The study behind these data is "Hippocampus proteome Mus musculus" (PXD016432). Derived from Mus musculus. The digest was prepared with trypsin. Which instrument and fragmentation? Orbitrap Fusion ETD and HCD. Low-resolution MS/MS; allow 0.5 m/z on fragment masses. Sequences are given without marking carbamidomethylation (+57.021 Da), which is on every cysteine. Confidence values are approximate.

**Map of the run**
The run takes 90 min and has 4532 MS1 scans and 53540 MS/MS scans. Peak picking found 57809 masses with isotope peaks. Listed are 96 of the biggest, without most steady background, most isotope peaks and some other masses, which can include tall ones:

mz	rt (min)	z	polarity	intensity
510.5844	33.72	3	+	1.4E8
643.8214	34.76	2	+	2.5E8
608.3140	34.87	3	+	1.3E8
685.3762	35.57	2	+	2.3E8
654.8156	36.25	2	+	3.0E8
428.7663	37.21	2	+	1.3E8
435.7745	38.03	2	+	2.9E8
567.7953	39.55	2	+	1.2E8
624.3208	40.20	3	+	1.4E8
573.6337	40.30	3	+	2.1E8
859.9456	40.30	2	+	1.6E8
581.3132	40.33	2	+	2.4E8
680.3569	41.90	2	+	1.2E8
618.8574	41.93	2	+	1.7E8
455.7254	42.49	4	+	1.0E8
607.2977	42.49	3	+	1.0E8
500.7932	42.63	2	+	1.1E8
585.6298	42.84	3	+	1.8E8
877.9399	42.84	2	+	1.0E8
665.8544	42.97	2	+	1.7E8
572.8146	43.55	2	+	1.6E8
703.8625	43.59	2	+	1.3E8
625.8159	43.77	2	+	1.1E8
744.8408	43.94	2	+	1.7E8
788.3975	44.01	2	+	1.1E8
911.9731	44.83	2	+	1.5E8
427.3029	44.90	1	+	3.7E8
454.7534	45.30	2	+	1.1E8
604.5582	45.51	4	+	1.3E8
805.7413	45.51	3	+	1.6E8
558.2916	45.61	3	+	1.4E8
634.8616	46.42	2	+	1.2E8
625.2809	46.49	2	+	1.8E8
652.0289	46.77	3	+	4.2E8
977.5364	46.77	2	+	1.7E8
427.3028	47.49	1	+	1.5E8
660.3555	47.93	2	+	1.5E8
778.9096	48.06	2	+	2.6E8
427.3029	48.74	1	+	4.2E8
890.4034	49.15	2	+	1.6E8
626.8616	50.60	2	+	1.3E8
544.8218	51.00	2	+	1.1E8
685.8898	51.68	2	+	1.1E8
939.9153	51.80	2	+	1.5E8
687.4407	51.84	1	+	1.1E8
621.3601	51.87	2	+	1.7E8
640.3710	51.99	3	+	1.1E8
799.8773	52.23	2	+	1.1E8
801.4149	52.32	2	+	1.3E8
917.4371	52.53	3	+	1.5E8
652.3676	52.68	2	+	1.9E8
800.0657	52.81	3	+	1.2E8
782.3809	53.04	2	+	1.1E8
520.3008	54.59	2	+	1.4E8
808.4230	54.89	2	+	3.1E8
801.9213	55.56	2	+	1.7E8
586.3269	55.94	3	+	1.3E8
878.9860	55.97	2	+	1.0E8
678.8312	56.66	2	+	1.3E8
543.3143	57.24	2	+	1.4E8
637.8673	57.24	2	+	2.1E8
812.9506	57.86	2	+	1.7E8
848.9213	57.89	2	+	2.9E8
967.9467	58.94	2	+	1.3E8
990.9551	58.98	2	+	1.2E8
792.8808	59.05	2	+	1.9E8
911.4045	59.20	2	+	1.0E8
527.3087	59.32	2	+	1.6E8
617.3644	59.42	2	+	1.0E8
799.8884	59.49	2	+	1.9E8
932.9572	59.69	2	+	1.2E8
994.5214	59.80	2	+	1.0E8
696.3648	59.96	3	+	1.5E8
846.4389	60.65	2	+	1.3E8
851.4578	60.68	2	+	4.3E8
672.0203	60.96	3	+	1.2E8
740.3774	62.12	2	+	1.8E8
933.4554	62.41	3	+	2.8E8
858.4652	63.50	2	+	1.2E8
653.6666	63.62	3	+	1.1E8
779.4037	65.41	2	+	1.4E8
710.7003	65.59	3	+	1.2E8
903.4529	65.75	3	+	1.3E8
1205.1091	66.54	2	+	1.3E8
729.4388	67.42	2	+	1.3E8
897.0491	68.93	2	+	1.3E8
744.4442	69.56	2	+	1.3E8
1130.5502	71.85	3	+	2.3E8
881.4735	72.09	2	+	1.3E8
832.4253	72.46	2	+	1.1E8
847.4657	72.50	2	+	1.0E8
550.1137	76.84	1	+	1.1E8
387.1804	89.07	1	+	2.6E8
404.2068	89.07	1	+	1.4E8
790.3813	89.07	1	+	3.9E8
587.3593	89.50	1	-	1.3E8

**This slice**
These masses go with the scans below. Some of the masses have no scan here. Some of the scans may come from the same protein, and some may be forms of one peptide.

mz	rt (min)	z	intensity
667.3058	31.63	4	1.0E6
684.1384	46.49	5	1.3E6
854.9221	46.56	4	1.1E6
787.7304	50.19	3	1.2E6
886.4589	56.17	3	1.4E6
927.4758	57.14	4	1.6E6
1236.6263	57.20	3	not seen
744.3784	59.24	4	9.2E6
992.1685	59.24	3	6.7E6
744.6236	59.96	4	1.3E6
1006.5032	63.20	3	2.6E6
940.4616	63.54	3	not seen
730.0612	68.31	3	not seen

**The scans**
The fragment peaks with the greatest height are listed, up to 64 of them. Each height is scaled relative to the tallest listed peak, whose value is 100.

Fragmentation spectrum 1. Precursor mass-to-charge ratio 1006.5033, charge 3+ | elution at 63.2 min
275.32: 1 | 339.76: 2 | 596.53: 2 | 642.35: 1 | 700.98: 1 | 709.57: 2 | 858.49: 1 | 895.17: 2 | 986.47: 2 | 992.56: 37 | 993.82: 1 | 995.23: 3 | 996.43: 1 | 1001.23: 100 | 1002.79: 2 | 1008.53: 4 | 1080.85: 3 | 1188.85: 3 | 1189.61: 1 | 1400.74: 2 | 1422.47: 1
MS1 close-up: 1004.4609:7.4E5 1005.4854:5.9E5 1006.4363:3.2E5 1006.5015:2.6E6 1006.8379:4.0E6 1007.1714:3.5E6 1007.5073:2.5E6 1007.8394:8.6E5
Peak labels: [(1080.85, "y(21)++"), (1188.85, "y(23)++"), (895.17, "y(17)++"), (339.76, "y(5)++"), (709.57, "y(12)++"), (986.47, "b(9)"), (642.35, "b(5)"), (858.49, "b(7)")]
First choice: (carb)-RLSLESEGANEGATAAPELSALEEAFRR - very low, 35%

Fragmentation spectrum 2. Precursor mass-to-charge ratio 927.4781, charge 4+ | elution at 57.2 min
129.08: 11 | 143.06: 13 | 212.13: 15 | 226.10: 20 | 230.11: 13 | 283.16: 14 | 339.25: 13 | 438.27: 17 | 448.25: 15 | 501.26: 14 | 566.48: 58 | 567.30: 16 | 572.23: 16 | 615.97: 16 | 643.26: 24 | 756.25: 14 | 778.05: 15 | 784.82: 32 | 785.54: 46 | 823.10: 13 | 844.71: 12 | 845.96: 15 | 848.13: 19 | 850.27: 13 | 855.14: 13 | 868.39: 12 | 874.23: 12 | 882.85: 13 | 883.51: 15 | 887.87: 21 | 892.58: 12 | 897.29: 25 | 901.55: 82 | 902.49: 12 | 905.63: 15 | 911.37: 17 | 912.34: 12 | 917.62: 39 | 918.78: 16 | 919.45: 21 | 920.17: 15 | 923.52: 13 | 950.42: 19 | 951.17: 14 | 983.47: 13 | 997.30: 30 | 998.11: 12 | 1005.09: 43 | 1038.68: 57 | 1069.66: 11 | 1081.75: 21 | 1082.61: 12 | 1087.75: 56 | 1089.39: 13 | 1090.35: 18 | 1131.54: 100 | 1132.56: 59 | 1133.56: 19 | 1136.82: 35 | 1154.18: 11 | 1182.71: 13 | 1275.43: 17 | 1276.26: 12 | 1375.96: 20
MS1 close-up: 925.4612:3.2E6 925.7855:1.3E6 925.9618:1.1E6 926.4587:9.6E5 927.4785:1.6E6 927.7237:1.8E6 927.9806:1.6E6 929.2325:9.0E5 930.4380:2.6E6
Peak labels: [(1131.54, "y(9)"), (1132.56, "y(9) 13C"), (566.48, "y(9)++"), (1038.68, "y(27)+++"), (917.62, "y(24)+++"), (784.82, "y(13)++"), (997.30, "y(17)++"), (950.42, "y(25)+++"), (1275.43, "y(22)++"), (615.97, "y(10)++"), (905.63, "y(7)"), (448.25, "b(5)"), (212.13, "b(3)-H2O"), (283.16, "b(4)-H2O"), (143.06, "b(2)"), (1182.71, "b(22)++"), (230.11, "b(3)"), (1154.18, "y(20)++")]
First choice: AASAFFTYVSLNQEGKPMPVPQLVPETEDEKKR - high, 99%

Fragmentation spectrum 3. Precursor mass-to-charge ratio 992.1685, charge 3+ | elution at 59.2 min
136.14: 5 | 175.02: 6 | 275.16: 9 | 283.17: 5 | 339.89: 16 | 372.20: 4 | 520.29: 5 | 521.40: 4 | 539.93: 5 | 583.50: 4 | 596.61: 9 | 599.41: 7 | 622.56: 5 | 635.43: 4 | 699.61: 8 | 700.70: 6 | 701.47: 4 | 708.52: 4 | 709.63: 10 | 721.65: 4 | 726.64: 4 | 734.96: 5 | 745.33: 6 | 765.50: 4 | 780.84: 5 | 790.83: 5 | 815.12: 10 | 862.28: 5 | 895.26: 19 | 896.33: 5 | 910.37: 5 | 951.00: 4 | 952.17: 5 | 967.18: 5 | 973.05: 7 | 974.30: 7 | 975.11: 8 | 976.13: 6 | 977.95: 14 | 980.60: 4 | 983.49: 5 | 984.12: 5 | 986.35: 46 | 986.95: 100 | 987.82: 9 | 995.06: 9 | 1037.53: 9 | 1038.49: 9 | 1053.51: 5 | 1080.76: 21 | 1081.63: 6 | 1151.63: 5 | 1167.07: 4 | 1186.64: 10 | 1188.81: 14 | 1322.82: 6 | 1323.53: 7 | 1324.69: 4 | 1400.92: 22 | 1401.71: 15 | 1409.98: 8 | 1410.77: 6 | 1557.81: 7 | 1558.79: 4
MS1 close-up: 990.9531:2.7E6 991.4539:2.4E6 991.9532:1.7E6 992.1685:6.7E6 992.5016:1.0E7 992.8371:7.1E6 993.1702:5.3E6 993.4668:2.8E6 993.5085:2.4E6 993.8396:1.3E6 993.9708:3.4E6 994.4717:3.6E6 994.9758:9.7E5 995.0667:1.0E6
Peak labels: [(986.35, "p-H2O+++"), (1400.92, "b(27)++ or y(27)-H2O++"), (1080.76, "y(21)++"), (895.26, "y(17)++"), (339.89, "y(5)++"), (1188.81, "y(23)++"), (1186.64, "b(11)"), (709.63, "y(12)++"), (596.61, "y(10)++"), (275.16, "y(4)++"), (699.61, "b(14)-H2O++"), (1409.98, "y(27)++"), (599.41, "b(5)"), (1557.81, "b(16)"), (175.02, "y(1)"), (1322.82, "b(26)++"), (983.49, "b(20)-H2O++"), (622.56, "b(12)++"), (539.93, "y(9)++"), (734.96, "b(15)-H2O++"), (1558.79, "b(16) 13C"), (708.52, "b(14)++")]
First choice: RLSLESEGANEGATAAPELSALEEAFRR - high, 98%

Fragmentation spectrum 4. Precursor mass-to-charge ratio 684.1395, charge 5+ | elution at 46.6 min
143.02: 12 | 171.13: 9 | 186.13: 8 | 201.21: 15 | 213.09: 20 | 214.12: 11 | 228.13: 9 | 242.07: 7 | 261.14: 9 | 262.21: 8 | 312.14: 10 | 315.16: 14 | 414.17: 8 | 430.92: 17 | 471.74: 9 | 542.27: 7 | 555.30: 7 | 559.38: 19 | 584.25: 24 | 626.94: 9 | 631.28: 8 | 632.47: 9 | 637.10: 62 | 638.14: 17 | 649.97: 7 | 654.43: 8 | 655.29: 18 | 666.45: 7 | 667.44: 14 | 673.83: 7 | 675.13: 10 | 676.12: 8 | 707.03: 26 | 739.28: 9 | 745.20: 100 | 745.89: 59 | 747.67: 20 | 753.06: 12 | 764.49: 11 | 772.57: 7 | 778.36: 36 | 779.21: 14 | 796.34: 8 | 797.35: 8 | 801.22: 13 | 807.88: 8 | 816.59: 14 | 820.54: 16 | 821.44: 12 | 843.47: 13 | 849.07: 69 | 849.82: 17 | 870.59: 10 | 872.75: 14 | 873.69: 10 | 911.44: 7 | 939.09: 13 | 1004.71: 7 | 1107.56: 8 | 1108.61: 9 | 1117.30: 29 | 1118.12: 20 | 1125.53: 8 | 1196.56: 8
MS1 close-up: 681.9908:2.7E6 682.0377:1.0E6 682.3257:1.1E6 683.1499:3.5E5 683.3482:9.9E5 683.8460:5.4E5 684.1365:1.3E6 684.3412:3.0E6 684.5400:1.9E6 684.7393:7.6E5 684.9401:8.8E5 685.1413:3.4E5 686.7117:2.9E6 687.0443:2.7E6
Peak labels: [(745.20, "y(19)+++"), (849.07, "y(22)+++"), (778.36, "y(20)+++"), (1117.30, "y(19)++"), (707.03, "y(12)++ or y(18)-H2O+++"), (655.29, "b(7)"), (430.92, "y(7)++"), (872.75, "y(23)+++"), (816.59, "y(21)+++"), (315.16, "b(4)"), (939.09, "y(16)++"), (764.49, "y(13)++"), (870.59, "y(15)++"), (414.17, "b(5)"), (186.13, "b(3)"), (542.27, "b(6)"), (1004.71, "y(17)++")]
First choice: GGAEVQIFAPDVPQMHVIDHTKGEPSERESR - high, 99%

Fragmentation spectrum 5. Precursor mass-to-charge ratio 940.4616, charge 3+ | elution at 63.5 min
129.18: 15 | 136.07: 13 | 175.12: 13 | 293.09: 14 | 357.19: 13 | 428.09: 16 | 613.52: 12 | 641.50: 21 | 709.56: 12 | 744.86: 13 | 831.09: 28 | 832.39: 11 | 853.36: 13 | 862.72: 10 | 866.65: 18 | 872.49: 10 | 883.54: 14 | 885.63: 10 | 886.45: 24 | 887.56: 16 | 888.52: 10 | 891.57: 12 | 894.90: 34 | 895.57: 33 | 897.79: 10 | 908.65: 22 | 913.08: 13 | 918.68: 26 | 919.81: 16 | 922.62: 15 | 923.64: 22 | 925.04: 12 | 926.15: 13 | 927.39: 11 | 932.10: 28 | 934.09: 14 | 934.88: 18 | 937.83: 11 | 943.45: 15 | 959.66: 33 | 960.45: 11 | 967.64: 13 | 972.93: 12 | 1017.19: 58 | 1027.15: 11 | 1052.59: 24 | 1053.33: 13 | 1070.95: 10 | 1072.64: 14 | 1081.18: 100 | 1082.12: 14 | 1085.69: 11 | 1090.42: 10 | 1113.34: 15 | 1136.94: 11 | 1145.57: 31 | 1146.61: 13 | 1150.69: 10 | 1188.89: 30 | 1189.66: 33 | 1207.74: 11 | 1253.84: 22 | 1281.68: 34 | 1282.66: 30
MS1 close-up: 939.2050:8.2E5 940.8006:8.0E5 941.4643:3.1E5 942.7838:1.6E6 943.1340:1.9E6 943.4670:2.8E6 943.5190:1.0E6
Relative to scan 3, the neutral mass is about 155.12 Da lighter. Recurring here: that scan's y(1), y(12)++, y(17)++, y(21)++ and y(23)++.
Peak labels: [(1081.18, "y(21)++"), (1017.19, "y(19)++"), (894.90, "y(17)++"), (959.66, "y(18)++"), (1145.57, "y(22)++"), (1188.89, "y(23)++"), (831.09, "y(15)++"), (1052.59, "y(20)++"), (1253.84, "y(24)++"), (866.65, "y(16)++"), (744.86, "y(13)++"), (175.12, "y(1)"), (709.56, "y(12)++")]
First choice: LSLESEGAN(deam)EGATAAPELSALEEAFRR - fairly high, 95%

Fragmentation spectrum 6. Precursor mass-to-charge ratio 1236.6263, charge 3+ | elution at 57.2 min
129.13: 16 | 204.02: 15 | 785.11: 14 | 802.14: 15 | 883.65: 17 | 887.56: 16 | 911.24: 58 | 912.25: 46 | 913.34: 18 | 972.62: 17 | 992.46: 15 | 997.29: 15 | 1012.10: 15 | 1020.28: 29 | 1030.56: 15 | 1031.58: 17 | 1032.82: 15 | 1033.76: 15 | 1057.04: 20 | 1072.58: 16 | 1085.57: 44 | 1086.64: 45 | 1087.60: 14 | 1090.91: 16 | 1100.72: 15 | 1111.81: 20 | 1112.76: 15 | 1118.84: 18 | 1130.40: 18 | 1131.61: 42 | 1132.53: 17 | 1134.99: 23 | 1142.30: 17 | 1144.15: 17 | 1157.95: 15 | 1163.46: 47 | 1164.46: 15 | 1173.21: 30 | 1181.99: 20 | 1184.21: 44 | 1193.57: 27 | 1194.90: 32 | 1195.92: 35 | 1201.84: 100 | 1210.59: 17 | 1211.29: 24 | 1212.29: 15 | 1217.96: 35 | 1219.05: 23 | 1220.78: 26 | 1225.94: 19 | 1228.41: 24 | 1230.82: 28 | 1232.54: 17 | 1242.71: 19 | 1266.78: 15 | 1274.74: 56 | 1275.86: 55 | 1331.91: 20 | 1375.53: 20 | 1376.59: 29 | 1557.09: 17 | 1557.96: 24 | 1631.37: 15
Peak labels: [(1131.61, "y(9)"), (1217.96, "y(21)++"), (1375.53, "y(24)++"), (972.62, "b(18)++"), (1132.53, "y(9) 13C"), (1266.78, "y(22)-H2O++"), (1012.10, "b(19)-H2O++"), (997.29, "y(17)++"), (785.11, "y(13)++")]
First choice: AASAFFTYVSLN(deam)QEGKPMPVPQLVPETEDEKKR - very low, 30%; AASAFFTYVSLNQEGKPMPVPQ(deam)LVPETEDEKKR - very low, 25%; AASAFFTYVSLNQ(deam)EGKPMPVPQLVPETEDEKKR - very low, 5%
These differ only in where the modification sits.

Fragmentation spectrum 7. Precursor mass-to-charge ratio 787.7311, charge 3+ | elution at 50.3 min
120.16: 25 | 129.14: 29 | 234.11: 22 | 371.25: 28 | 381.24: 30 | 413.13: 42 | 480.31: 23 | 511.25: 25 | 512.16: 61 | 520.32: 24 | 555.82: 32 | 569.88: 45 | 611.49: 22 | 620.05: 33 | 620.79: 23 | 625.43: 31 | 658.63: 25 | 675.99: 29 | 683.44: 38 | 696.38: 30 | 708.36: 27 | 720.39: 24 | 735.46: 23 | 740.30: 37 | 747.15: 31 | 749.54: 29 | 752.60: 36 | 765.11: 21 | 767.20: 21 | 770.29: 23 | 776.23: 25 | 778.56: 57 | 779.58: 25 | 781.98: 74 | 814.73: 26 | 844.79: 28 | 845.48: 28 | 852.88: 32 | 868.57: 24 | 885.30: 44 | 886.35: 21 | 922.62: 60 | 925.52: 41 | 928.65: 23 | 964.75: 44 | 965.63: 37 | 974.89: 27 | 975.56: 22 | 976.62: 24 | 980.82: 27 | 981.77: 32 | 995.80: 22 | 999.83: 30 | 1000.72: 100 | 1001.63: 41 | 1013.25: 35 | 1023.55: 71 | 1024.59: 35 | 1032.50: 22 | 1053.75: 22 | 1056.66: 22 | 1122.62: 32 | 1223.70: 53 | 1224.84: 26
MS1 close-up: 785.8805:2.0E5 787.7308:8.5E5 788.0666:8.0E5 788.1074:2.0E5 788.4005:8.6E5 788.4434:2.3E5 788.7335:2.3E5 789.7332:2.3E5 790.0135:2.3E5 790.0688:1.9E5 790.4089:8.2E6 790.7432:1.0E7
Peak labels: [(781.98, "p-H2O+++"), (1023.55, "y(9)"), (512.16, "b(4)"), (922.62, "y(8)"), (1223.70, "y(11)"), (569.88, "b(10)++"), (885.30, "b(16)++"), (413.13, "b(3)"), (925.52, "y(17)++ or b(8)"), (740.30, "b(6)"), (1024.59, "y(9) 13C"), (620.05, "b(11)++"), (1122.62, "y(10)"), (625.43, "b(5)"), (696.38, "y(19)+++"), (381.24, "y(3)"), (129.14, "y(1)-H2O"), (749.54, "y(20)+++"), (708.36, "y(6)"), (974.89, "y(18)++"), (1224.84, "y(11) 13C"), (120.16, "imm. F"), (520.32, "b(9)++"), (720.39, "b(13)++"), (480.31, "y(4)"), (611.49, "b(11)-H2O++ or y(17)-H2O+++"), (234.11, "y(2)")]
First choice: DCHVIDGKNVTVTDVDIVFSK - high, 99%

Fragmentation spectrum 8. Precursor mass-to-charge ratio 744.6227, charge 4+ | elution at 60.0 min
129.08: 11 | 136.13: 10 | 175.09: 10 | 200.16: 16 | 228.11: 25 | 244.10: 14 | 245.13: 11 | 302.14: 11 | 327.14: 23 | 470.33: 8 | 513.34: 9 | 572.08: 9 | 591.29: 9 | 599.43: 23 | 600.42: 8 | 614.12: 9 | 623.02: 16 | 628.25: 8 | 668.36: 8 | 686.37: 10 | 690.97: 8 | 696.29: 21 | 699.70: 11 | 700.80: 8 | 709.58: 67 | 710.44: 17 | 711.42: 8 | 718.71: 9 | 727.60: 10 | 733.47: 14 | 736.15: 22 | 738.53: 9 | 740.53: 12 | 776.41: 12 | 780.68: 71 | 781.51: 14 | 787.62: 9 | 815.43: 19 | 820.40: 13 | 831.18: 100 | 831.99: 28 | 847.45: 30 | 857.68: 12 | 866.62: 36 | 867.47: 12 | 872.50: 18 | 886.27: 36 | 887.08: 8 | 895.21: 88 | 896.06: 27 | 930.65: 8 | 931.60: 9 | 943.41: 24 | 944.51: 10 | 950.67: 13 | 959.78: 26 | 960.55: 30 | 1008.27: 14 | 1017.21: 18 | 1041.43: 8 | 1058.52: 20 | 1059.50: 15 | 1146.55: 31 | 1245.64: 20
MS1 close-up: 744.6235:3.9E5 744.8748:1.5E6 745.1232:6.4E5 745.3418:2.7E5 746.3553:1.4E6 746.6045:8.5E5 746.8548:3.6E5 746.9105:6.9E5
Compared with scan 3, the neutral mass is about 0.98 Da heavier. The peaks in common include that scan's b(5), b(12)++, y(1) and y(17)++.
Peak labels: [(831.18, "y(15)++"), (895.21, "y(17)++"), (780.68, "y(14)++"), (866.62, "y(16)++"), (959.78, "y(18)++"), (943.41, "b(9)"), (599.43, "b(5)"), (1058.52, "b(10)"), (815.43, "b(7)"), (1017.21, "y(19)++"), (872.50, "b(8)"), (623.02, "b(12)++"), (1059.50, "b(10) 13C"), (950.67, "y(18)-H2O++"), (129.08, "a(1)"), (686.37, "b(6)"), (944.51, "b(9) 13C"), (175.09, "y(1)"), (668.36, "b(6)-H2O"), (470.33, "b(4)"), (600.42, "b(5) 13C")]
First choice: RLSLESEGAN(deam)EGATAAPELSALEEAFRR - fairly high, 90%

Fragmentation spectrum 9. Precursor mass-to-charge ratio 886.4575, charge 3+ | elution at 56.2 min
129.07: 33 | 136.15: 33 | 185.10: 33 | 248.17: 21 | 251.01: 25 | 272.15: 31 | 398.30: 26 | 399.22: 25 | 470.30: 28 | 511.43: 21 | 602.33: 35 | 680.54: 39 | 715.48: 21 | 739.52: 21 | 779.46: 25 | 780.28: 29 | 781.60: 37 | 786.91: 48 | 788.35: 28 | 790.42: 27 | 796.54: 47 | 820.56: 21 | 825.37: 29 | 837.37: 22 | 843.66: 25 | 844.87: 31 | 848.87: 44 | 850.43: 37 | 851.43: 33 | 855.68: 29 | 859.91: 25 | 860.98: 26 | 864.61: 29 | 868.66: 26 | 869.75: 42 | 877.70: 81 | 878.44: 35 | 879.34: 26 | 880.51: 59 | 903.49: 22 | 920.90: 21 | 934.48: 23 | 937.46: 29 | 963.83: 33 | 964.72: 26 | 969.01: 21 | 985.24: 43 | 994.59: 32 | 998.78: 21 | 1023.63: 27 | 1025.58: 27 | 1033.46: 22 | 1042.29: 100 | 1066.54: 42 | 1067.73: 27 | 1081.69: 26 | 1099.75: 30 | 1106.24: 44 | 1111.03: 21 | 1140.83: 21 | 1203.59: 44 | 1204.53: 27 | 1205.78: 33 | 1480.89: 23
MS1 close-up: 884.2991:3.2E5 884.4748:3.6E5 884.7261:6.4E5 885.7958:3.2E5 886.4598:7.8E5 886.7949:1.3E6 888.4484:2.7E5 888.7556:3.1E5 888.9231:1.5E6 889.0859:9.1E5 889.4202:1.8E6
Peak labels: [(1042.29, "y(19)++"), (877.70, "y(16)++"), (880.51, "p-H2O+++"), (786.91, "y(21)+++"), (796.54, "b(14)++"), (1106.24, "y(20)++"), (1203.59, "y(11)"), (848.87, "y(23)+++"), (985.24, "y(18)++"), (1066.54, "y(10)"), (850.43, "y(8)"), (602.33, "y(11)++"), (129.07, "y(1)-H2O"), (1205.78, "b(22)++"), (185.10, "b(2)"), (272.15, "a(3)"), (1099.75, "b(10)"), (937.46, "y(9)"), (825.37, "y(22)+++"), (780.28, "y(14)++"), (1204.53, "y(11) 13C"), (1067.73, "y(10) 13C"), (790.42, "b(7)"), (1025.58, "b(18)++"), (1081.69, "b(10)-H2O"), (860.98, "b(15)++"), (934.48, "y(17)++"), (903.49, "b(8)"), (969.01, "b(17)++"), (248.17, "y(2)"), (715.48, "y(13)++"), (820.56, "y(15)-H2O++")]
First choice: IADFKNTLPVELLHESELSGSETK - high, 99%

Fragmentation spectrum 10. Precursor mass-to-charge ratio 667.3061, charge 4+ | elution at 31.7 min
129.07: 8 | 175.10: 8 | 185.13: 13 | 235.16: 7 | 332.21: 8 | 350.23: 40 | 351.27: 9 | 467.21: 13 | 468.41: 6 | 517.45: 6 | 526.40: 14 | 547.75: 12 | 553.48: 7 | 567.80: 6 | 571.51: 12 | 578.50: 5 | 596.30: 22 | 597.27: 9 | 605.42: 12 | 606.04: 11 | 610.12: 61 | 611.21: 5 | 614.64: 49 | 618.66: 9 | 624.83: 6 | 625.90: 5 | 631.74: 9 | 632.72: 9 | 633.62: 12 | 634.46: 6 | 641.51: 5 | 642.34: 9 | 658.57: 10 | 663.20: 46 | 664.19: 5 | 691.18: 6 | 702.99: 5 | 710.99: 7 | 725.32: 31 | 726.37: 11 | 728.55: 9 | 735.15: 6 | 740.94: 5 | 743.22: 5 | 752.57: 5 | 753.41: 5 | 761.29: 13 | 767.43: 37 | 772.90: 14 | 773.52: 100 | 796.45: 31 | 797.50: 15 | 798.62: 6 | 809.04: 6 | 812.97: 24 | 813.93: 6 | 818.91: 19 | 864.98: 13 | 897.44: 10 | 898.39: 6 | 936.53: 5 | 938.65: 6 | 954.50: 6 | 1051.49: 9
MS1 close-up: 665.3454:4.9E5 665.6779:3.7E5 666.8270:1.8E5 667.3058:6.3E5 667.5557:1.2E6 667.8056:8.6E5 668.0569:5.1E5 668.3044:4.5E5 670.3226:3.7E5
Peak labels: [(350.23, "b(3)"), (725.32, "y(5)"), (796.45, "y(6)"), (596.30, "y(4)"), (818.91, "y(20)+++"), (797.50, "y(6) 13C"), (526.40, "y(9)++"), (467.21, "y(3)"), (864.98, "y(14)++"), (185.13, "a(2)"), (726.37, "y(5) 13C"), (897.44, "y(7)"), (1051.49, "y(9)"), (728.55, "b(12)++"), (351.27, "b(3) 13C"), (597.27, "y(4) 13C"), (175.10, "y(1)"), (954.50, "y(8)"), (898.39, "y(7) 13C"), (468.41, "y(3) 13C")]
First choice: LVHPTDKFCNKDCPGTAEEYER - high, 99%

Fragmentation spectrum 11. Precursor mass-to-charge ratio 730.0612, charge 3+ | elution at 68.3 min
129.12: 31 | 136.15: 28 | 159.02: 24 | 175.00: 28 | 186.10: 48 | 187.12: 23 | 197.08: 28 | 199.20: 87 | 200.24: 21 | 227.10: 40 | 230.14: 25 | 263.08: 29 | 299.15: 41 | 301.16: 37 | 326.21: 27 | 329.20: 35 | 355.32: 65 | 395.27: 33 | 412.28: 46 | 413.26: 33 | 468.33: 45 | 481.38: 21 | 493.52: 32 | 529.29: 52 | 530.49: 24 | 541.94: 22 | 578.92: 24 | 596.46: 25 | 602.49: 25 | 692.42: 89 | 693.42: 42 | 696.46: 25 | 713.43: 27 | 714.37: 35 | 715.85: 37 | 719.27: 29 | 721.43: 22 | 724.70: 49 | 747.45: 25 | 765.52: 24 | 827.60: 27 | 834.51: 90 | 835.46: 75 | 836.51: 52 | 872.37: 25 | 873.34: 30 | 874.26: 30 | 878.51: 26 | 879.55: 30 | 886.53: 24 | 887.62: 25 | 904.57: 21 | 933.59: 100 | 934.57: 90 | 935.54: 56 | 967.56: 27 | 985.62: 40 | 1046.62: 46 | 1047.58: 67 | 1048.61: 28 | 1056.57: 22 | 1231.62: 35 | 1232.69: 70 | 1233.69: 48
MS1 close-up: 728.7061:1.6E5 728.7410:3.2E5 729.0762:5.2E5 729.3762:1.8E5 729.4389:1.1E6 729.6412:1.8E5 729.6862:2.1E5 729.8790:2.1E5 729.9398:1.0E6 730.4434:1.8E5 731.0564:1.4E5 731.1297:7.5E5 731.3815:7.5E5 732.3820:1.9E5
Peak labels: [(692.42, "y(6)"), (529.29, "y(5)"), (693.42, "y(6) 13C"), (985.62, "b(8)"), (715.85, "y(13)++"), (329.20, "y(3)"), (493.52, "b(8)++"), (136.15, "imm. Y"), (175.00, "y(1)"), (967.56, "b(8)-H2O"), (878.51, "y(8)"), (602.49, "y(11)++"), (872.37, "b(7)"), (159.02, "b(1)"), (530.49, "y(5) 13C"), (541.94, "b(9)++")]
First choice: (carb)-DLDKPFLLPVESVYSIPGR - medium, 75%

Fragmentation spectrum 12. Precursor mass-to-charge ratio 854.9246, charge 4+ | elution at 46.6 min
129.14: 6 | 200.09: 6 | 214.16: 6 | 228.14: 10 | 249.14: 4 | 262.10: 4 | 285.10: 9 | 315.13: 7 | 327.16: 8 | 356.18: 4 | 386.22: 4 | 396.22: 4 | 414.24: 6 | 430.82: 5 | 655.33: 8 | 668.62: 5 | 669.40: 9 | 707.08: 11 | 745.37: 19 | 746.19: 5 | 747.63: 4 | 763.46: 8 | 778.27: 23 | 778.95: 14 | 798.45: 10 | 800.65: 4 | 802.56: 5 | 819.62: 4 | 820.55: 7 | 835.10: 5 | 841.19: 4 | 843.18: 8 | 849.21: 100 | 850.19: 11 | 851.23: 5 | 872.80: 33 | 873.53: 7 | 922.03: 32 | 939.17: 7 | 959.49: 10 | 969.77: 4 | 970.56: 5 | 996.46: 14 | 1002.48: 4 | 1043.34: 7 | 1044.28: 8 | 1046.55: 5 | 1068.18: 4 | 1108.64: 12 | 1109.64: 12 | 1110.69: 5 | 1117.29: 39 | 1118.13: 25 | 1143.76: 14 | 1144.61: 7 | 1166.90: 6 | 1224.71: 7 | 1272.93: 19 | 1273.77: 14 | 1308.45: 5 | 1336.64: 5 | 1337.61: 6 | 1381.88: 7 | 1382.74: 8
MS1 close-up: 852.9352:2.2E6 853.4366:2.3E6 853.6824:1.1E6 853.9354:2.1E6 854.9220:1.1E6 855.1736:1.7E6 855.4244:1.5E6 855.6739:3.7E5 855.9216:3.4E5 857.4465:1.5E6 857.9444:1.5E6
Same neutral mass as scan 4, at another charge and at about the same time. The peaks in common include scan 4's b(5), b(7), y(7)++, y(16)++, y(19)++, y(20)+++, y(22)+++ and y(23)+++.
Peak labels: [(849.21, "y(22)+++"), (1117.29, "y(19)++"), (872.80, "y(23)+++"), (778.27, "y(20)+++"), (745.37, "y(6)-H2O or y(19)+++"), (1272.93, "y(22)++"), (959.49, "y(25)+++"), (655.33, "b(7)"), (763.46, "y(6)"), (315.13, "b(4)"), (873.53, "b(9)"), (939.17, "y(16)++"), (414.24, "b(5)"), (1166.90, "y(20)++"), (430.82, "y(7)++"), (1046.55, "y(9)"), (802.56, "b(8)"), (1308.45, "y(23)++"), (970.56, "b(10)"), (386.22, "a(5)"), (262.10, "y(2)"), (396.22, "b(5)-H2O")]
First choice: GGAEVQIFAPDVPQMHVIDHTKGEPSERESR - high, 99%

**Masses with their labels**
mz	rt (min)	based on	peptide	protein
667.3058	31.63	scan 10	LVHPTDKFCNKDCPGTAEEYER	Cyfip2
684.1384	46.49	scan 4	GGAEVQIFAPDVPQMHVIDHTKGEPSERESR	Gatd3
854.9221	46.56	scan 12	GGAEVQIFAPDVPQMHVIDHTKGEPSERESR	Gatd3
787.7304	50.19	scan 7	DCHVIDGKNVTVTDVDIVFSK	Tppp
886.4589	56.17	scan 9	IADFKNTLPVELLHESELSGSETK	Rtn3
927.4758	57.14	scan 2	AASAFFTYVSLNQEGKPMPVPQLVPETEDEKKR	Acot7
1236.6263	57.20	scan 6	AASAFFTYVSLN(deam)QEGKPMPVPQLVPETEDEKKR (only a guess)	Acot7, if the peptide is right
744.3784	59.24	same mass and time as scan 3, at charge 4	RLSLESEGANEGATAAPELSALEEAFRR	Tppp
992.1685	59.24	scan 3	RLSLESEGANEGATAAPELSALEEAFRR	Tppp
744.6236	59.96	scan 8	RLSLESEGAN(deam)EGATAAPELSALEEAFRR	Tppp
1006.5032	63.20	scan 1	(carb)-RLSLESEGANEGATAAPELSALEEAFRR (only a guess)	Tppp, if the peptide is right
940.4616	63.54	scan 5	LSLESEGAN(deam)EGATAAPELSALEEAFRR	Tppp
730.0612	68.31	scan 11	(carb)-DLDKPFLLPVESVYSIPGR (uncertain)	Tufm, if the peptide is right

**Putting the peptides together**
- Scans 3, 5, 7 and 8: 3 peptides of Tubulin polymerization-promoting protein (Tppp, Q7TQD2). These scans cover residues 29-56 and 81-101 of its 218 residues. Scan 1 may belong here too.